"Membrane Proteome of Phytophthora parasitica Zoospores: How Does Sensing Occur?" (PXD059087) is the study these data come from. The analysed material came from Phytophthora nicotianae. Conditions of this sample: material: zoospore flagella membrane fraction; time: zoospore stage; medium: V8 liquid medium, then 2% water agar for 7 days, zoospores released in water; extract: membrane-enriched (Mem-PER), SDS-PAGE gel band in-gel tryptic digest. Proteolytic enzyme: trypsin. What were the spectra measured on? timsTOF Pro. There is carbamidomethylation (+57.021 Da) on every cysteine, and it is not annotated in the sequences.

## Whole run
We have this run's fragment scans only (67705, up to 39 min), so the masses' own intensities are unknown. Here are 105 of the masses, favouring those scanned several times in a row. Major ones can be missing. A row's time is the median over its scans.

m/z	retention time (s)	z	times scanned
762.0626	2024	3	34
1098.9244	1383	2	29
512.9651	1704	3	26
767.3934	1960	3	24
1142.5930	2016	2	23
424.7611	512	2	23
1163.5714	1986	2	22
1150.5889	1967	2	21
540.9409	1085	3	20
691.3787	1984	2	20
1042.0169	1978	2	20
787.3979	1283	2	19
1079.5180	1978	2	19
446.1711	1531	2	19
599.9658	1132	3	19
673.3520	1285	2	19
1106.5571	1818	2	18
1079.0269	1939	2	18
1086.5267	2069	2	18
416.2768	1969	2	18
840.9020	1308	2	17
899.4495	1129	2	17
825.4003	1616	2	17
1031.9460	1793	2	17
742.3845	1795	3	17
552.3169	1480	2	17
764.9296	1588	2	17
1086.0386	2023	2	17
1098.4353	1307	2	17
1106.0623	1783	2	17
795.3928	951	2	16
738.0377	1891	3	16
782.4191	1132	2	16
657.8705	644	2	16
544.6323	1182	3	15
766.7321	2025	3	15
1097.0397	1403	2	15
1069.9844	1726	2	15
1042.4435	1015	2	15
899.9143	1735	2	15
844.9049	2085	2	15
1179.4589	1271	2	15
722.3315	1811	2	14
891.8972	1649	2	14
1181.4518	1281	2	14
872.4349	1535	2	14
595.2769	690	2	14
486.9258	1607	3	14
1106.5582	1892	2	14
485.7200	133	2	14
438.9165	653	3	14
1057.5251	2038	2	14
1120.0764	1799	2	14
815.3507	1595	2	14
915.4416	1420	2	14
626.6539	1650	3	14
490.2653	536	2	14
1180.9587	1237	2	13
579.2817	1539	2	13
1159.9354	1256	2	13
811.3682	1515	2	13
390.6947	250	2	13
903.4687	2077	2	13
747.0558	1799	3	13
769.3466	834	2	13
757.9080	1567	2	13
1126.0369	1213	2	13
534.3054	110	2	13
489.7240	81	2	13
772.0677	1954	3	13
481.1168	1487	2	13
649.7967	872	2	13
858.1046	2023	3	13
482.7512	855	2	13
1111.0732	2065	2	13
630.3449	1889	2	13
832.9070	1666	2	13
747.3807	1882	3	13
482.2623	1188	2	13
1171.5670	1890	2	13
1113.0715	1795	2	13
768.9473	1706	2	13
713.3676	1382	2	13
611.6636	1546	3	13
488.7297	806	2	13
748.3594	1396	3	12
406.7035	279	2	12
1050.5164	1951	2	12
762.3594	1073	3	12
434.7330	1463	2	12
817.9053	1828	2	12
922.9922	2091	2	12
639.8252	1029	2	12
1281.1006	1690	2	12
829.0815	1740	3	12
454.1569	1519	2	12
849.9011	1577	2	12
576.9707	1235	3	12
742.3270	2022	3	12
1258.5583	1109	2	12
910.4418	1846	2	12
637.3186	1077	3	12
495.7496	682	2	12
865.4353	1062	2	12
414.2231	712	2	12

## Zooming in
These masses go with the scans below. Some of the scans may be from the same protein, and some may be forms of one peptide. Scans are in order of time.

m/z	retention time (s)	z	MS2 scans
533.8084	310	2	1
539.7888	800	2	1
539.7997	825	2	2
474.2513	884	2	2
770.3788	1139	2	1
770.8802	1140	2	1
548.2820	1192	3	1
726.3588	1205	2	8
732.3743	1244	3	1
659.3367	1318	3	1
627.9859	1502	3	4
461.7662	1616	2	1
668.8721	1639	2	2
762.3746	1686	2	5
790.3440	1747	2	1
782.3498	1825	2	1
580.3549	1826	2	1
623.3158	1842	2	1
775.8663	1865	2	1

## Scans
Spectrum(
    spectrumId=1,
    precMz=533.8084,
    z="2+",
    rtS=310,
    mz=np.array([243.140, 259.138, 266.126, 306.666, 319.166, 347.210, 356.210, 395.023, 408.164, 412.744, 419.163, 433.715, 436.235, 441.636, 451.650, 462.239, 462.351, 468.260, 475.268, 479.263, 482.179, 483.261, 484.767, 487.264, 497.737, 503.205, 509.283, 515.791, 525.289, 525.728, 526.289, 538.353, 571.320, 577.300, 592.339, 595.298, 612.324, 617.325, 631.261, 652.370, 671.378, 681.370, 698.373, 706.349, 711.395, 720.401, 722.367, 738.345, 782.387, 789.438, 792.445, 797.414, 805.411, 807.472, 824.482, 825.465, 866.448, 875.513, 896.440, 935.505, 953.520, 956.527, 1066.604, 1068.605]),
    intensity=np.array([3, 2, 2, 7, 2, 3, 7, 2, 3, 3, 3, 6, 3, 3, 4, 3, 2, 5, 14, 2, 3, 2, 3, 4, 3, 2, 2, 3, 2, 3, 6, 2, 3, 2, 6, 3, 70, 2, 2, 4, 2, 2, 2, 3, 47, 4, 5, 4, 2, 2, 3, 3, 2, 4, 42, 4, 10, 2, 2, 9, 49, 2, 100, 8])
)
Annotation: 347.21 y3 +ATR; 475.27 y4 +Q; 612.32 y5 +H; 306.67 y5 2+; 711.40 y6 +V; 824.48 y7 +I; 412.74 y7 2+; 953.52 y8 +E; 243.14 b2 +IE; 592.34 b5 +IVH; 720.40 b6 +Q; 259.14 y2-NH3; 595.30 y5-NH3; 935.51 y8-H2O; 468.26 y8-H2O 2+; 525.29 parent-NH3 2+; 1066.60 parent; 266.13 int HQ; 436.24 int VHQA; 479.26 int EIVH
Ranked matches:
1. IEIVHQATR: confident
Source protein: Dihydrodipicolinate reductase (L915_12004, W2IR38)

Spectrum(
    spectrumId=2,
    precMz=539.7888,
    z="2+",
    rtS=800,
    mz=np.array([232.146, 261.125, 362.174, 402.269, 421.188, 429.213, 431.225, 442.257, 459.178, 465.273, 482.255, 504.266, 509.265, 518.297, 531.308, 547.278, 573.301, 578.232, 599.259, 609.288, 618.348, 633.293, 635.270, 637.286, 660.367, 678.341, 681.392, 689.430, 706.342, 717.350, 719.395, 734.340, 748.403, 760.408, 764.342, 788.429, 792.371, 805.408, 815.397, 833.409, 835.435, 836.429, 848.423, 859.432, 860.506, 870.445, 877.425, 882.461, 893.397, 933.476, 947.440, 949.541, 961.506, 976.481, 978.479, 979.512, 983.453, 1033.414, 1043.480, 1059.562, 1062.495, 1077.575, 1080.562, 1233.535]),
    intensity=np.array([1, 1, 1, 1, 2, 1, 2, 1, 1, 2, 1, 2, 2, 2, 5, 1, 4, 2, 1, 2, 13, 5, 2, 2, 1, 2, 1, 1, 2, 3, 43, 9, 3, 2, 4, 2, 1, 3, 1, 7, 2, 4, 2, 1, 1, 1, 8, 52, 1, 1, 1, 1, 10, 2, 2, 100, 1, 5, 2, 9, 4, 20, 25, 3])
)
Annotation: 402.27 y4; 531.31 y5 +E; 618.35 y6 +S; 719.40 y7 +T; 882.46 y8 +Y; 979.51 y9 +P; 734.34 b7; 833.41 b8 +V; 961.51 y9-H2O; 815.40 b8-H2O; 706.34 a7; 805.41 a8; 261.13 int PY; 362.17 int PYT; 635.27 int PYTSEG
Ranked matches:
1. VPYTSEGVVK: fairly confident
Source protein: Uncharacterized protein (AM587_10004284, W2J5A6)

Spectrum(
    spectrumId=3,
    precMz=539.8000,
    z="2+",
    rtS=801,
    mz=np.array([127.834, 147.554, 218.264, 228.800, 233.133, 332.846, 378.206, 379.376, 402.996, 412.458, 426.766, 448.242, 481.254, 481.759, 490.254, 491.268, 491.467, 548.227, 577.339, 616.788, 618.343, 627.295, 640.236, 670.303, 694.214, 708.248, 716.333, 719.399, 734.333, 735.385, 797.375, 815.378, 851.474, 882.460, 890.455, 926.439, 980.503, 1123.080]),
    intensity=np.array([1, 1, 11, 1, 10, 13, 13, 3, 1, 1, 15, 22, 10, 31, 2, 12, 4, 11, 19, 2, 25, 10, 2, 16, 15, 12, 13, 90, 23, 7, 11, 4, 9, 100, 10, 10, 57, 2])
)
The same precursor as scan 2 and at about the same time. Shared peaks include that scan's b7, y6, y7 and y8.
Annotation: 618.34 y6; 719.40 y7 +T; 882.46 y8 +Y; 490.25 y9 2+ +P; 734.33 b7; 481.25 y9-H2O 2+; 716.33 b7-H2O; 815.38 b8-H2O
Ranked matches:
1. VPYTSEGVVK: fairly confident
Source protein: Uncharacterized protein (AM587_10004284, W2J5A6)

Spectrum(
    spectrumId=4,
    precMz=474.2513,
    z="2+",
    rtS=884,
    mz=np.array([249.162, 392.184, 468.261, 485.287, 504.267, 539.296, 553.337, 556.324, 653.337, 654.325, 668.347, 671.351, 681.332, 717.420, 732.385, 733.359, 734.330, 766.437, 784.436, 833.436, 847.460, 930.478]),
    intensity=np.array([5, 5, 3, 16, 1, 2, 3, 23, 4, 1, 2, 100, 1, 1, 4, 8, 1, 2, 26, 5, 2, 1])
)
Annotation: 485.29 y4; 556.32 y5 +A; 671.35 y6 +D; 784.44 y7 +L; 392.18 b3 +YLD; 468.26 y4-NH3; 539.30 y5-NH3; 653.34 y6-H2O; 654.33 y6-NH3; 249.16 a2
Ranked matches:
1. YLDAPNVR: confident
Source protein: Carboxypeptidase (AM587_10016270, A0A0W8C9F5)

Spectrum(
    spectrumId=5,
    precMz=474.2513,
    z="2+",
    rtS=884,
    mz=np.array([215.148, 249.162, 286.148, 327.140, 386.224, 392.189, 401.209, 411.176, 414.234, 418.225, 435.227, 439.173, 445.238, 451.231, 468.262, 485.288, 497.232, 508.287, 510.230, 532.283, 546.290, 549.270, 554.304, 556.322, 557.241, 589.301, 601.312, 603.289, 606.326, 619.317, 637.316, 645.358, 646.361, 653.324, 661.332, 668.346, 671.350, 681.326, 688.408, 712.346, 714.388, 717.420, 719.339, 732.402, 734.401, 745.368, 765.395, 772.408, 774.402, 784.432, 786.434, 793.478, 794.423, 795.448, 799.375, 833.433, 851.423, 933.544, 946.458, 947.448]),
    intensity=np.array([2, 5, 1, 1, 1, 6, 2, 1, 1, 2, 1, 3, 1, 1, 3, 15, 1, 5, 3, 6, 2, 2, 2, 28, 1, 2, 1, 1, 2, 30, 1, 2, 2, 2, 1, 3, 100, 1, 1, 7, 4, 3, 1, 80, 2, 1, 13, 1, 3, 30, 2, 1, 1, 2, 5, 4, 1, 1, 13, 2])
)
Same precursor as scan 4 and at about the same time. Shared peaks include that scan's b3, y4, y5, y6 and y7.
Annotation: 485.29 y4; 556.32 y5 +A; 671.35 y6 +D; 784.43 y7 +L; 392.19 b3 +YLD; 468.26 y4-NH3; 249.16 a2
Ranked matches:
1. YLDAPNVR: fairly confident
Source protein: Carboxypeptidase (AM587_10016270, A0A0W8C9F5)

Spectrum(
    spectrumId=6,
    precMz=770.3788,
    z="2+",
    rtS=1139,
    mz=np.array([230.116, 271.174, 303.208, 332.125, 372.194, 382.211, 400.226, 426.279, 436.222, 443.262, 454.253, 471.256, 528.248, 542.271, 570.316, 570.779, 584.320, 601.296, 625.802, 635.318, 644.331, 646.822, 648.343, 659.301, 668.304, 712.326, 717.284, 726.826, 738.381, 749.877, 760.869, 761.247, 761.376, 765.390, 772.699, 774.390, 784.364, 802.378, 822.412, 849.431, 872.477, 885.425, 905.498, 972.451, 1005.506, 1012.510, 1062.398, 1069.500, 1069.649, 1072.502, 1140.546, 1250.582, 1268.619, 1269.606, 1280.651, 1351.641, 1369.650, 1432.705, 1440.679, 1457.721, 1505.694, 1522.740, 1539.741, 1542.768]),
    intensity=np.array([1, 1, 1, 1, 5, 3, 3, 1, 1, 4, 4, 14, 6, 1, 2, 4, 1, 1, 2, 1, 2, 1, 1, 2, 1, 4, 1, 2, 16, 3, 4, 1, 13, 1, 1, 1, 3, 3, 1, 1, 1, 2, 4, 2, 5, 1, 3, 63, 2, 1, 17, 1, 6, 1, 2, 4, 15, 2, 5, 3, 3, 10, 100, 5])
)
Annotation: 528.25 y5; 738.38 y7 +PL; 885.43 y8 +M[Oxidation]; 972.45 y9 +S; 1069.50 y10 +P; 1140.55 y11 +A; 570.78 y11 2+; 1268.62 y12 +Q; 1369.65 y13 +T; 1440.68 y14 +A; 400.23 b4; 471.26 b5 +A; 802.38 b8 +PSM[Oxidation]; 1012.51 b10 +PL; 1005.51 y10-CH4SO; 1250.58 y12-H2O; 625.80 y12-H2O 2+; 1351.64 y13-H2O; 712.33 y14-NH3 2+; 382.21 b4-H2O; 784.36 b8-H2O; 443.26 a5; 774.39 a8; 761.38 parent-H2O 2+; 230.12 int TQ; 542.27 int PSM[Oxidation]PL
Ranked matches:
1. VATQAPSM[Oxidation]PLGLHSD: confident
Source protein: Dihydrodipicolinate reductase (L915_12004, W2IR38)

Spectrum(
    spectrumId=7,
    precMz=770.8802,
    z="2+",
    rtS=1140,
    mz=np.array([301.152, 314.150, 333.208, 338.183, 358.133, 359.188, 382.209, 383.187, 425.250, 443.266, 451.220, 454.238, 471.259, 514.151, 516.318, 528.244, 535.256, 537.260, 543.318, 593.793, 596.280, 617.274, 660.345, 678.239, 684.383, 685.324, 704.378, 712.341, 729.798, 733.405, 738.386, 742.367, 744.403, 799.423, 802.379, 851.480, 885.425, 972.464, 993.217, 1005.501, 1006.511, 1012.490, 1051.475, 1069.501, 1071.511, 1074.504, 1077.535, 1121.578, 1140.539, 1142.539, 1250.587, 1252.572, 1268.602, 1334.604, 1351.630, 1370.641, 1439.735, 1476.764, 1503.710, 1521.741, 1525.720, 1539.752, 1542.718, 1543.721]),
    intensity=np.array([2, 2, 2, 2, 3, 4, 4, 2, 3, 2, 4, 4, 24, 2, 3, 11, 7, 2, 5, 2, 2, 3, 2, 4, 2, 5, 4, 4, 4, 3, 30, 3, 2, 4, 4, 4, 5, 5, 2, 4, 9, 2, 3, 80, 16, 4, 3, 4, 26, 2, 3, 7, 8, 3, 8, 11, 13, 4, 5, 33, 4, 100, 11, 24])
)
Annotation: 358.13 y3 +HSD; 528.24 y5 +GL; 738.39 y7 +PL; 885.43 y8 +M[Oxidation]; 972.46 y9 +S; 1069.50 y10 +P; 535.26 y10 2+; 1140.54 y11 +A; 1268.60 y12 +Q; 685.32 y13 2+ +T; 471.26 b5; 802.38 b8 +PSM[Oxidation]; 660.35 b13 2+; 1005.50 y10-CH4SO; 1250.59 y12-H2O; 1351.63 y13-H2O; 712.34 y14-NH3 2+; 382.21 b4-H2O; 454.24 b5-NH3; 443.27 a5; 1539.75 parent; 301.15 int ATQ; 338.18 int LHS; 1006.51 y10-CH4SO 13C
Ranked matches:
1. VATQAPSM[Oxidation]PLGLHSD at M+1: confident
Source protein: Dihydrodipicolinate reductase (L915_12004, W2IR38)

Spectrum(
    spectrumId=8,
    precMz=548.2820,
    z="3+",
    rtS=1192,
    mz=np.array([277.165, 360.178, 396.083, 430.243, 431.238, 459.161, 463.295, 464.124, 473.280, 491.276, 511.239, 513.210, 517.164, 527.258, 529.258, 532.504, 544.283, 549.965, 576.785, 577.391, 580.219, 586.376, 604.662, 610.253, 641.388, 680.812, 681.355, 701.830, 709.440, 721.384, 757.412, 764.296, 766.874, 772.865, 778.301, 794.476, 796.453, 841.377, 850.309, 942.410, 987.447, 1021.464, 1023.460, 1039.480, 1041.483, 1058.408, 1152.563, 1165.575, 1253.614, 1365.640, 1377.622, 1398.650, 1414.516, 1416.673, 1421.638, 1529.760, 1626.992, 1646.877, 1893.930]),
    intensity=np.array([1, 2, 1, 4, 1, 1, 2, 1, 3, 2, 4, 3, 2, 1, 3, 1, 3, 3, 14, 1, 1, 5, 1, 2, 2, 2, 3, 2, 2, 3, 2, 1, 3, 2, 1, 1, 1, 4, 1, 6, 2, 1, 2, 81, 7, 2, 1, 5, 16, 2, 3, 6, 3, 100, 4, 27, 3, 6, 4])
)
Annotation: 430.24 y4; 544.28 y5 +N; 841.38 y7 +CH; 1039.48 y9 +PT; 1152.56 y10 +I; 576.79 y10 2+; 1253.61 y11 +T; 1416.67 y12 +Y; 1529.76 y13 +L; 527.26 y5-NH3; 1021.46 y9-H2O; 511.24 y9-H2O 2+; 473.28 b4-H2O
Ranked matches:
1. ILYTIPTCHNPTGR: confident
Source protein: Dihydrodipicolinate reductase (L915_12004, W2IR38)

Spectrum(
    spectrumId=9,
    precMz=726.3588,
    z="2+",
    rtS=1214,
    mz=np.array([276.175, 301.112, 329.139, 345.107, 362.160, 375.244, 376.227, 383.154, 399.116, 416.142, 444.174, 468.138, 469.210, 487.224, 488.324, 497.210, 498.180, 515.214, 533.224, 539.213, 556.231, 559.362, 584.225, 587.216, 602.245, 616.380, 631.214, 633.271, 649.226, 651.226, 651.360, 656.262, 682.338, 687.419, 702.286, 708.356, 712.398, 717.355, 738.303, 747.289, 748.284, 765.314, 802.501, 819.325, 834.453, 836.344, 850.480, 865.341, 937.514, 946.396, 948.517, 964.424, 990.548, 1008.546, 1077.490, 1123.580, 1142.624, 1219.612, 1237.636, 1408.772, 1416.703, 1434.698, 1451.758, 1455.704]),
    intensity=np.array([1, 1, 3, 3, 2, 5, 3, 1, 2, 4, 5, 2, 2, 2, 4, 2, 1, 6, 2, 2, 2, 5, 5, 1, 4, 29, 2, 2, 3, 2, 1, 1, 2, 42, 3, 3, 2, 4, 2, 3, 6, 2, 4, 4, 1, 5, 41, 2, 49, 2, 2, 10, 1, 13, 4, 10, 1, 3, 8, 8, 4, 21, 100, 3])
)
Annotation: 488.32 y4; 559.36 y5 +A; 616.38 y6 +G; 687.42 y7 +A; 850.48 y8 +Y; 937.51 y9 +S; 1008.55 y10 +A; 1123.58 y11 +D; 1237.64 y12 +N; 444.17 b4; 515.21 b5 +A; 602.25 b6 +S; 765.31 b7 +Y; 836.34 b8 +A; 1077.49 b11 +GAI; 990.55 y10-H2O; 1219.61 y12-H2O; 498.18 b5-NH3; 584.23 b6-H2O; 747.29 b7-H2O; 748.28 b7-NH3; 819.33 b8-NH3; 946.40 b10-H2O; 717.36 parent-H2O 2+; 345.11 int DND; 416.14 int DNDA
Ranked matches:
1. VDNDASYAGAIVTR: confident
Source protein: Dihydrodipicolinate reductase (L915_12004, W2IR38)

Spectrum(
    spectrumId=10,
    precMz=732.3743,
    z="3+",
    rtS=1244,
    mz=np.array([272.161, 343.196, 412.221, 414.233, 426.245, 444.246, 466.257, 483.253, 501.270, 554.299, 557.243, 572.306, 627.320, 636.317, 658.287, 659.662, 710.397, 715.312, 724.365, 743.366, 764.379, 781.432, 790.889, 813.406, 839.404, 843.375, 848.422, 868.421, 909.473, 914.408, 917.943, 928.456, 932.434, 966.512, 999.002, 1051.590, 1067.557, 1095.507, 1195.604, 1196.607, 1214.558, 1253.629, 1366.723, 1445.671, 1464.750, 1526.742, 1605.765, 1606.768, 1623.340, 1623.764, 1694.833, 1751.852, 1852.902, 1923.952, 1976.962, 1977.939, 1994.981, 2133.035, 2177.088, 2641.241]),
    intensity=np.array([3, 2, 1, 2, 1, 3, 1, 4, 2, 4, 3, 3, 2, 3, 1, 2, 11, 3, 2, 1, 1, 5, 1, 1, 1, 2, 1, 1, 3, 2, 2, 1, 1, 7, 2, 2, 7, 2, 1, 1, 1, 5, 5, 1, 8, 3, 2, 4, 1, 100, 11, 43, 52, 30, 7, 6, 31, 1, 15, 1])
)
Annotation: 710.40 y6; 781.43 y7 +A; 966.51 y9 +GQ; 1067.56 y10 +T; 1196.61 y11 +E; 1253.63 y12 +G; 627.32 y12 2+; 1366.72 y13 +L; 1526.74 y14 +C; 1694.83 y16 +AP; 1751.85 y17 +G; 1852.90 y18 +T; 1923.95 y19 +A; 1994.98 y20 +A; 272.16 b3 +SLA; 343.20 b4 +A; 444.25 b5 +T; 501.27 b6 +G; 572.31 b7 +A; 1605.77 y15-H2O; 1606.77 y15-NH3; 839.40 y16-NH3 2+; 917.94 y18-H2O 2+; 1976.96 y20-H2O; 1977.94 y20-NH3; 483.25 b6-H2O; 554.30 b7-H2O; 557.24 int PCLGE; 658.29 int PCLGET
Ranked matches:
1. SLAATGAPCLGETGQAPTHSLR: confident
Source protein: Dihydrodipicolinate reductase (L915_12004, W2IR38)

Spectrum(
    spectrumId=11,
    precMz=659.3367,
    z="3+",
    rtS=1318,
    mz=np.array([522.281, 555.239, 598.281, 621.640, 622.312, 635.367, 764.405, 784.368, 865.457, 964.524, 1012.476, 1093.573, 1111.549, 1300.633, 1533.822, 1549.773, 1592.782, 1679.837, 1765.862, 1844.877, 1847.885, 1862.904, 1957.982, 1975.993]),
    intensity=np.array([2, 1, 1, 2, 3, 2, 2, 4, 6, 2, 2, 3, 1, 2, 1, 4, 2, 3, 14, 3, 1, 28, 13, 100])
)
Annotation: 522.28 y4; 635.37 y5 +I; 764.41 y6 +E; 865.46 y7 +T; 964.52 y8 +V; 1093.57 y9 +E; 1549.77 y13; 1765.86 y15 +SE; 1862.90 y16 +P; 621.64 y16 3+; 784.37 b7; 1012.48 b9 +VE; 1111.55 b10 +V; 1844.88 y16-H2O; 1975.99 parent
Ranked matches:
1. LPSEGWNVEVTEIHHTK: confident
Source protein: Dihydrodipicolinate reductase (L915_12004, W2IR38)

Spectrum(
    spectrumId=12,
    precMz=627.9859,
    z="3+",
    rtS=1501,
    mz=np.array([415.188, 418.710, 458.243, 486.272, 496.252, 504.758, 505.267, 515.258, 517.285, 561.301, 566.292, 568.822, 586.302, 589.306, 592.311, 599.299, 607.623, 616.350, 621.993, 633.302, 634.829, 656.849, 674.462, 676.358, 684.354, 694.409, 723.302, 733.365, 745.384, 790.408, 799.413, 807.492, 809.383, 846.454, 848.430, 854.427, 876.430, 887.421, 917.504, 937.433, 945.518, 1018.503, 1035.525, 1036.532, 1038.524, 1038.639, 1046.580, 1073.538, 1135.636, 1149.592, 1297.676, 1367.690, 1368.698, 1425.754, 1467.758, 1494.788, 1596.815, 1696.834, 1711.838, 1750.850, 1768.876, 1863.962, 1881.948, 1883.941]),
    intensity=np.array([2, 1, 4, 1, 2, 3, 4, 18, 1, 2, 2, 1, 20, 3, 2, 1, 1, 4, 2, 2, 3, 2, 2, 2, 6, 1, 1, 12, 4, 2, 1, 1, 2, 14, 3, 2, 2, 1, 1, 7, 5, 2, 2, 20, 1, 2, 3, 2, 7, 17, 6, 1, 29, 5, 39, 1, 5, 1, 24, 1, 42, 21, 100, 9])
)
Annotation: 458.24 y4; 515.26 y5 +G; 586.30 y6 +A; 733.37 y7 +F; 846.45 y8 +L; 945.52 y9 +V; 1046.58 y10 +T; 592.31 y11 2+ +H; 1368.70 y13 +GQ; 1467.76 y14 +V; 1596.82 y15 +E; 1711.84 y16 +D; 1768.88 y17 +G; 415.19 b4; 937.43 b9; 1149.59 b11 +VL; 1367.69 b13 +FA; 684.35 b13 2+; 854.43 b17 2+; 790.41 y15-NH3 2+; 1750.85 y17-H2O; 876.43 y17-NH3 2+; 1018.50 b10-H2O; 566.29 b11-H2O 2+; 621.99 parent-H2O 3+; 1881.95 parent
Ranked matches:
1. LGDEVGQHTVLFAGPGER: confident
Source protein: Dihydrodipicolinate reductase (L915_12004, W2IR38)

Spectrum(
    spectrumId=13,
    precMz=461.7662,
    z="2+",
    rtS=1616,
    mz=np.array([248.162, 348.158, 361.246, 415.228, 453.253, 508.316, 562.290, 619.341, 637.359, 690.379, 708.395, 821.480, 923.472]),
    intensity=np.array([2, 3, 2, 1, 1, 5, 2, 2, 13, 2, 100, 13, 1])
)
Annotation: 248.16 y2 +TK; 361.25 y3 +L; 508.32 y4 +F; 637.36 y5 +E; 708.40 y6 +A; 821.48 y7 +L; 562.29 b5; 690.38 y6-H2O; 453.25 parent-NH3 2+; 348.16 int AEF
Ranked matches:
1. TLAEFLTK: confident
Source protein: Dihydrodipicolinate reductase (L915_12004, W2IR38)

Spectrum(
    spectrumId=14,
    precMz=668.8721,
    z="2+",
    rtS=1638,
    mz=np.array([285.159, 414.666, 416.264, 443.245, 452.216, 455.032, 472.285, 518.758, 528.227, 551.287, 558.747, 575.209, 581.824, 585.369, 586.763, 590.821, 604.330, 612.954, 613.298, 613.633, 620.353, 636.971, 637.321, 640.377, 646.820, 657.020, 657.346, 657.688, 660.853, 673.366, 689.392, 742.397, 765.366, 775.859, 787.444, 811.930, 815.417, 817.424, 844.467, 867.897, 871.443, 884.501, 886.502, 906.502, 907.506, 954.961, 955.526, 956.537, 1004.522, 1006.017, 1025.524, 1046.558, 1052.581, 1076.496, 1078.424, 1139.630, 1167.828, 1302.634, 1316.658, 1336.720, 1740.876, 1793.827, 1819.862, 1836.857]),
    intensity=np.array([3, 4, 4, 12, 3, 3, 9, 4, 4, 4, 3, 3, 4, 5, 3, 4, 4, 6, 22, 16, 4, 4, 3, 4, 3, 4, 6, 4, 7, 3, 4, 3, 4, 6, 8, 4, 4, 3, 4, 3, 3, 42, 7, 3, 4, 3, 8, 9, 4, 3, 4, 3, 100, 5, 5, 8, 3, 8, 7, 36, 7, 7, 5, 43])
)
Annotation: 472.29 y4; 585.37 y5 +L; 787.44 y7 +AM; 884.50 y8 +P; 955.53 y9 +A; 1052.58 y10 +P; 590.82 y11 2+ +Q; 285.16 b3 +VGQ; 581.82 y11-H2O 2+; 956.54 y9 13C
Ranked matches:
1. VGQPAPAMLPLDK: confident
Source protein: Dihydrodipicolinate reductase (L915_12004, W2IR38)

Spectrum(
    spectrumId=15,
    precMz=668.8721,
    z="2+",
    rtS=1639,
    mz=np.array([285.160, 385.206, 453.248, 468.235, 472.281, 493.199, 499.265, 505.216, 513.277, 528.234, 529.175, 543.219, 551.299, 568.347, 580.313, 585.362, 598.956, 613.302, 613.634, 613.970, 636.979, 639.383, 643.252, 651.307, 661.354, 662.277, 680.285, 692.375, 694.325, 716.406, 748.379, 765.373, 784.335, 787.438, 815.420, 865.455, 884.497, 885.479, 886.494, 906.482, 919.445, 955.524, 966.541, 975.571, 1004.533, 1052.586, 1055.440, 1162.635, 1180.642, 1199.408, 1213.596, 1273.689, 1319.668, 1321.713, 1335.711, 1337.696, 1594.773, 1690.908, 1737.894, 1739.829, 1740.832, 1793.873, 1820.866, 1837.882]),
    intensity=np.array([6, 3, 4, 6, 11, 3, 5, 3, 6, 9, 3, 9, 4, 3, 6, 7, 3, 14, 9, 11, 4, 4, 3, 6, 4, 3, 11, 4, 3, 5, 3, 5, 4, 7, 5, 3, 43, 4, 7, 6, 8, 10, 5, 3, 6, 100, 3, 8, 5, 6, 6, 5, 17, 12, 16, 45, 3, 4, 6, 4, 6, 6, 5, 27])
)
Same precursor as scan 14 and at about the same time. The peaks in common include scan 14's b3, y4, y5, y7, y8, y9 and y10.
Annotation: 472.28 y4; 585.36 y5 +L; 716.41 y6 +M; 787.44 y7 +A; 884.50 y8 +P; 955.52 y9 +A; 1052.59 y10 +P; 1180.64 y11 +Q; 285.16 b3 +VGQ; 453.25 b5 +PA; 865.46 b9; 1162.64 y11-H2O
Ranked matches:
1. VGQPAPAMLPLDK: confident
Source protein: Dihydrodipicolinate reductase (L915_12004, W2IR38)

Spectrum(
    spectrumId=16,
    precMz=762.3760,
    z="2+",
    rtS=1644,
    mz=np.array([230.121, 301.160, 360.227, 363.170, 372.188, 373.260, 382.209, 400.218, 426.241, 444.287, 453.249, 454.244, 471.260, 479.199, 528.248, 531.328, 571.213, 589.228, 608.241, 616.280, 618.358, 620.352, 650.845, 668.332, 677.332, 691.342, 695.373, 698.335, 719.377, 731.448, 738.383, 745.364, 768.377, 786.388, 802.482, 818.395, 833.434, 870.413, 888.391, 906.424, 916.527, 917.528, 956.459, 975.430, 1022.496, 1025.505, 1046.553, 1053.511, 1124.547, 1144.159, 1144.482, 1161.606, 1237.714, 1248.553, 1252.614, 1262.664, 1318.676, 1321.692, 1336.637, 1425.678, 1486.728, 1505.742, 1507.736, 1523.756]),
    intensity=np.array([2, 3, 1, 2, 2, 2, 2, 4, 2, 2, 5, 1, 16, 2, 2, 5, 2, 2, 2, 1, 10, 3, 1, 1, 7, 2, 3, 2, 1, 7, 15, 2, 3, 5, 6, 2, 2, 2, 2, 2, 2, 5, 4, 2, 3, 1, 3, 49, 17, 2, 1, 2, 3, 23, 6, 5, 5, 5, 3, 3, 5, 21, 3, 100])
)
Compared with scan 6, this peptide measures about 16.01 Da lighter. Recurring here: scan 6's b4, b5, y5 and y7. Shifted by that mass: that scan's b8 to 786.39, y9 to 956.46, y10 to 1053.51, y11 to 1124.55, y12 to 1252.61.
Annotation: 528.25 y5; 738.38 y7 +PL; 956.46 y9 +SM; 1053.51 y10 +P; 1124.55 y11 +A; 1252.61 y12 +Q; 677.33 y13 2+ +T; 400.22 b4; 471.26 b5 +A; 786.39 b8 +PSM; 1336.64 y13-NH3; 668.33 y13-H2O 2+; 382.21 b4-H2O; 453.25 b5-H2O; 768.38 b8-H2O; 1523.76 parent; 372.19 int ATQA
Ranked matches:
1. VATQAPSMPLGLHSD: fairly confident
Source protein: Dihydrodipicolinate reductase (L915_12004, W2IR38)
Probably mixed in: GFGTDENALSSAVVR [z=2] - 363.17 b4; 373.26 y3; 531.33 y5; 618.36 y6; 731.45 y7; 802.48 y8; 916.53 y9; 1318.68 y13

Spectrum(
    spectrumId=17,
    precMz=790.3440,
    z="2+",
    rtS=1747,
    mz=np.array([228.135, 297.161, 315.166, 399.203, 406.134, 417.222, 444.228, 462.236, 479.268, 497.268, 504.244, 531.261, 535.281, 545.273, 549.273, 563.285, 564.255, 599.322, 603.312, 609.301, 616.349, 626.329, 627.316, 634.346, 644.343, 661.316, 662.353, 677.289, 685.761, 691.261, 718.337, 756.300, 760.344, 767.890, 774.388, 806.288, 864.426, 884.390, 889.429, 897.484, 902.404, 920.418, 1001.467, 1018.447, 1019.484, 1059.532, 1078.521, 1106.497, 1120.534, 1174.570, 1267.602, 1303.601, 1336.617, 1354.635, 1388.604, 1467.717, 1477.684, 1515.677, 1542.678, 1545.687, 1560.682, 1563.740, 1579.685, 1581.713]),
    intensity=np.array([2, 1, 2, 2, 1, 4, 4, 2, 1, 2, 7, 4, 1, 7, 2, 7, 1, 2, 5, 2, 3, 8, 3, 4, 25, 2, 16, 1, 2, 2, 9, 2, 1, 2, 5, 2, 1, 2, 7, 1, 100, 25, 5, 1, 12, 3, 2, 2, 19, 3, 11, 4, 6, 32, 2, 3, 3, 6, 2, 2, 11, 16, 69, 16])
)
Annotation: 661.32 y5; 889.43 y7 +DI; 1059.53 y9 +GL; 1174.57 y10 +D; 1303.60 y11 +E; 691.26 b6; 806.29 b7 +D; 1579.69 parent
Ranked matches:
1. M[Oxidation]EEDGLDIDELER: fairly confident
Source protein: Dihydrodipicolinate reductase (L915_12004, W2IR38)

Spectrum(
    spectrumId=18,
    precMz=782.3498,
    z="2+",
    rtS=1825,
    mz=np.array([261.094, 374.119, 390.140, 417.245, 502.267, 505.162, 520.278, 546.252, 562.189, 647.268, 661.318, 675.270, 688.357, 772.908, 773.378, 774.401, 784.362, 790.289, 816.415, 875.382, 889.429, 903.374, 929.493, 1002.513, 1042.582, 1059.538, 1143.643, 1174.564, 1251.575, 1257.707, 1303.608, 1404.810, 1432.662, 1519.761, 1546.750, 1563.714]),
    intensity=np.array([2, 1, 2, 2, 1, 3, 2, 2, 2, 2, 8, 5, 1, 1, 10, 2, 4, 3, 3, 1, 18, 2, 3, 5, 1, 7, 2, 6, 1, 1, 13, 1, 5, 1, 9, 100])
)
Compared with scan 17, this peptide measures about 15.99 Da lighter. The peaks in common include scan 17's y5, y7, y9, y10 and y11. Moved by the same mass: that scan's b6 to 675.27, b7 to 790.29.
Annotation: 417.25 y3 +LER; 661.32 y5 +DE; 774.40 y6 +I; 889.43 y7 +D; 1002.51 y8 +L; 1059.54 y9 +G; 1174.56 y10 +D; 1303.61 y11 +E; 1432.66 y12 +E; 261.09 b2 +ME; 390.14 b3 +E; 505.16 b4 +D; 562.19 b5 +G; 675.27 b6 +L; 790.29 b7 +D; 903.37 b8 +I; 875.38 a8; 374.12 int EED
Ranked matches:
1. MEEDGLDIDELER: confident
Source protein: Dihydrodipicolinate reductase (L915_12004, W2IR38)
Probably mixed in: TGFITILQNHYVR [z=2] - 520.28 b5; 688.36 y5; 816.42 y6; 929.49 y7; 1042.58 y8

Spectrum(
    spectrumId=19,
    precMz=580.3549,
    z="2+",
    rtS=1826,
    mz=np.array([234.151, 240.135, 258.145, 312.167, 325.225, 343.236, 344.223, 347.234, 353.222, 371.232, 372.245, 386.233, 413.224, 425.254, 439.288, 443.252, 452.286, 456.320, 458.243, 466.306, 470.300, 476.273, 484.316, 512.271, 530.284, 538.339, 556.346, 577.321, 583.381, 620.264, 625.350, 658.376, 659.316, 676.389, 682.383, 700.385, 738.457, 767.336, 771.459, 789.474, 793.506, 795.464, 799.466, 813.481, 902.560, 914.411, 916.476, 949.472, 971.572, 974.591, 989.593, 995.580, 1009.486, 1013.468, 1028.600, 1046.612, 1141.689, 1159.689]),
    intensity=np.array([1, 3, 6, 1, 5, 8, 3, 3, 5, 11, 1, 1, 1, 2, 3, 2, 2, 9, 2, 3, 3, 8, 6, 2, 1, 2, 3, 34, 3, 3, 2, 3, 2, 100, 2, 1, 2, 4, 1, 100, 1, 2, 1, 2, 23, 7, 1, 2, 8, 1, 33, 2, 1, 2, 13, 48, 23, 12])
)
Annotation: 347.23 y3 +LSK; 476.27 y4 +E; 577.32 y5 +T; 676.39 y6 +V; 789.47 y7 +I; 902.56 y8 +L; 989.59 y9 +S; 1046.61 y10 +G; 258.15 b3 +LGS; 371.23 b4 +L; 484.32 b5 +I; 583.38 b6 +V; 813.48 b8 +TE; 658.38 y6-H2O; 771.46 y7-H2O; 386.23 y7-H2O 2+; 971.57 y9-H2O; 1028.60 y10-H2O; 240.14 b3-H2O; 353.22 b4-H2O; 466.31 b5-H2O; 795.46 b8-H2O; 995.58 b10-H2O; 343.24 a4; 456.32 a5; 443.25 int IVTE
Ranked matches:
1. LGSLIVTELSK: confident
Source protein: Dihydrodipicolinate reductase (L915_12004, W2IR38)

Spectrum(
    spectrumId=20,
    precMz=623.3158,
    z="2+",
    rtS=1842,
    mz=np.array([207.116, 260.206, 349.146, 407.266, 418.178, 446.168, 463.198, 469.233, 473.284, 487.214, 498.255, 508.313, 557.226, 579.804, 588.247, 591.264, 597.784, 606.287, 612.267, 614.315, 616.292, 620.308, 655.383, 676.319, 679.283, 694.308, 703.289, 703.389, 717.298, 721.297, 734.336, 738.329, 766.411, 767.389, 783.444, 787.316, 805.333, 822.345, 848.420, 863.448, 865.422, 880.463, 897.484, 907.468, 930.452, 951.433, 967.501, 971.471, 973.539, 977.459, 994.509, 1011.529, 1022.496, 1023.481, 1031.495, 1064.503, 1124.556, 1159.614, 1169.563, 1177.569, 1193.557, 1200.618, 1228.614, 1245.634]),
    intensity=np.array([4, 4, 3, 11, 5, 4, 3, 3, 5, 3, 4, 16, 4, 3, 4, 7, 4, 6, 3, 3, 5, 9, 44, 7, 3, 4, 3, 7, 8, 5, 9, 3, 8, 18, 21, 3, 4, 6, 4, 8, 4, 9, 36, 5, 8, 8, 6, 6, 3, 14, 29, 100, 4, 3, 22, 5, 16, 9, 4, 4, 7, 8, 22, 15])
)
Annotation: 407.27 y3 +FLK; 508.31 y4 +T; 655.38 y5 +F; 783.44 y6 +Q; 897.48 y7 +N; 1011.53 y8 +N; 579.80 y9 2+ +F; 349.15 b3 +SFN; 463.20 b4 +N; 738.33 b6 +QF; 766.41 y6-NH3; 880.46 y7-NH3; 994.51 y8-NH3; 446.17 b4-NH3; 721.30 b6-NH3; 822.35 b7-NH3; 207.12 a2; 614.32 parent-H2O 2+; 1245.63 parent
Ranked matches:
1. SFNNQFTFLK: confident
Source protein: Carboxypeptidase (AM587_10016270, A0A0W8C9F5)

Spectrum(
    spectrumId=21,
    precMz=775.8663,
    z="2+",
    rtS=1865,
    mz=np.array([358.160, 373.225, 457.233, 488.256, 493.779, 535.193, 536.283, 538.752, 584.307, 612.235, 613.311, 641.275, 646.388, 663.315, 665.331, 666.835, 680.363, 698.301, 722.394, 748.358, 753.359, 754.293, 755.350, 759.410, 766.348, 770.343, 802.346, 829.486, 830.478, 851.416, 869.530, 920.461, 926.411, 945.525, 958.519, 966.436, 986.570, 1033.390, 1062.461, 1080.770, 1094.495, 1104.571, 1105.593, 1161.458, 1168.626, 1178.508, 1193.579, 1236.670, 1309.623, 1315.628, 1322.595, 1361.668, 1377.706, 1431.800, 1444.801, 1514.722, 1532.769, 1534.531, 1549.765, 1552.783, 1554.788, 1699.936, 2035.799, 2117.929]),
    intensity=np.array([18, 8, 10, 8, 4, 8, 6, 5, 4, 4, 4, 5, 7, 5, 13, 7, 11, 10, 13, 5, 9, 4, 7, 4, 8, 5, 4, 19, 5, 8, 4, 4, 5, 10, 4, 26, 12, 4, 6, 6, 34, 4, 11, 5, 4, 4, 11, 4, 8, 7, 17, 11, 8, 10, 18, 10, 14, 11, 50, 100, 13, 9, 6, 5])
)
Annotation: 373.23 y3 +PTR; 536.28 y4 +Y; 665.33 y5 +E; 851.42 y6 +W; 966.44 y7 +D; 1094.50 y8 +Q; 1193.58 y9 +V; 1322.60 y10 +E; 358.16 b3 +DLE; 457.23 b4 +V; 1178.51 b9; 538.75 y8-H2O 2+; 1161.46 b9-NH3
Ranked matches:
1. DLEVQDWEYPTR: confident
Source protein: Uncharacterized protein (AM587_10004284, W2J5A6)

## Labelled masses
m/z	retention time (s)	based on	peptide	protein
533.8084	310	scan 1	IEIVHQATR	Dihydrodipicolinate reductase (W2IR38)
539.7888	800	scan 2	VPYTSEGVVK	Uncharacterized protein (W2J5A6)
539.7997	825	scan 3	VPYTSEGVVK	Uncharacterized protein (W2J5A6)
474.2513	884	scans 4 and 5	YLDAPNVR	Carboxypeptidase (A0A0W8C9F5)
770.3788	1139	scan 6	VATQAPSM[Oxidation]PLGLHSD	Dihydrodipicolinate reductase (W2IR38)
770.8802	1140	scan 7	VATQAPSM[Oxidation]PLGLHSD at M+1	Dihydrodipicolinate reductase (W2IR38)
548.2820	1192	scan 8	ILYTIPTCHNPTGR	Dihydrodipicolinate reductase (W2IR38)
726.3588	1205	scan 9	VDNDASYAGAIVTR	Dihydrodipicolinate reductase (W2IR38)
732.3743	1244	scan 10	SLAATGAPCLGETGQAPTHSLR	Dihydrodipicolinate reductase (W2IR38)
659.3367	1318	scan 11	LPSEGWNVEVTEIHHTK	Dihydrodipicolinate reductase (W2IR38)
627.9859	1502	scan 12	LGDEVGQHTVLFAGPGER	Dihydrodipicolinate reductase (W2IR38)
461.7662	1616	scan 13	TLAEFLTK	Dihydrodipicolinate reductase (W2IR38)
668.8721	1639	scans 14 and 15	VGQPAPAMLPLDK	Dihydrodipicolinate reductase (W2IR38)
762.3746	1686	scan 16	VATQAPSMPLGLHSD	Dihydrodipicolinate reductase (W2IR38)
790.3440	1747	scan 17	M[Oxidation]EEDGLDIDELER	Dihydrodipicolinate reductase (W2IR38)
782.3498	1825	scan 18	MEEDGLDIDELER	Dihydrodipicolinate reductase (W2IR38)
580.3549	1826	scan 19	LGSLIVTELSK	Dihydrodipicolinate reductase (W2IR38)
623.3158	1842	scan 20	SFNNQFTFLK	Carboxypeptidase (A0A0W8C9F5)
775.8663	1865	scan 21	DLEVQDWEYPTR	Uncharacterized protein (W2J5A6)

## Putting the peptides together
- Scans 1, 6, 7, 8, 9, 10, 11, 12, 13, 14, 15, 16, 17, 18 and 19: 11 peptides of Dihydrodipicolinate reductase (L915_12004, W2IR38). These scans cover residues 20-32, 63-70, 131-143, 153-166, 412-436, 529-545, 560-608 and 619-633 of its 633 residues.
- Scans 2, 3 and 21: 2 peptides of Uncharacterized protein (AM587_10004284, W2J5A6). These scans cover residues 56-67 and 108-117 of its 169 residues.
- Scans 4, 5 and 20: 2 peptides of Carboxypeptidase (AM587_10016270, A0A0W8C9F5). These scans cover residues 351-358 and 458-467 of its 496 residues.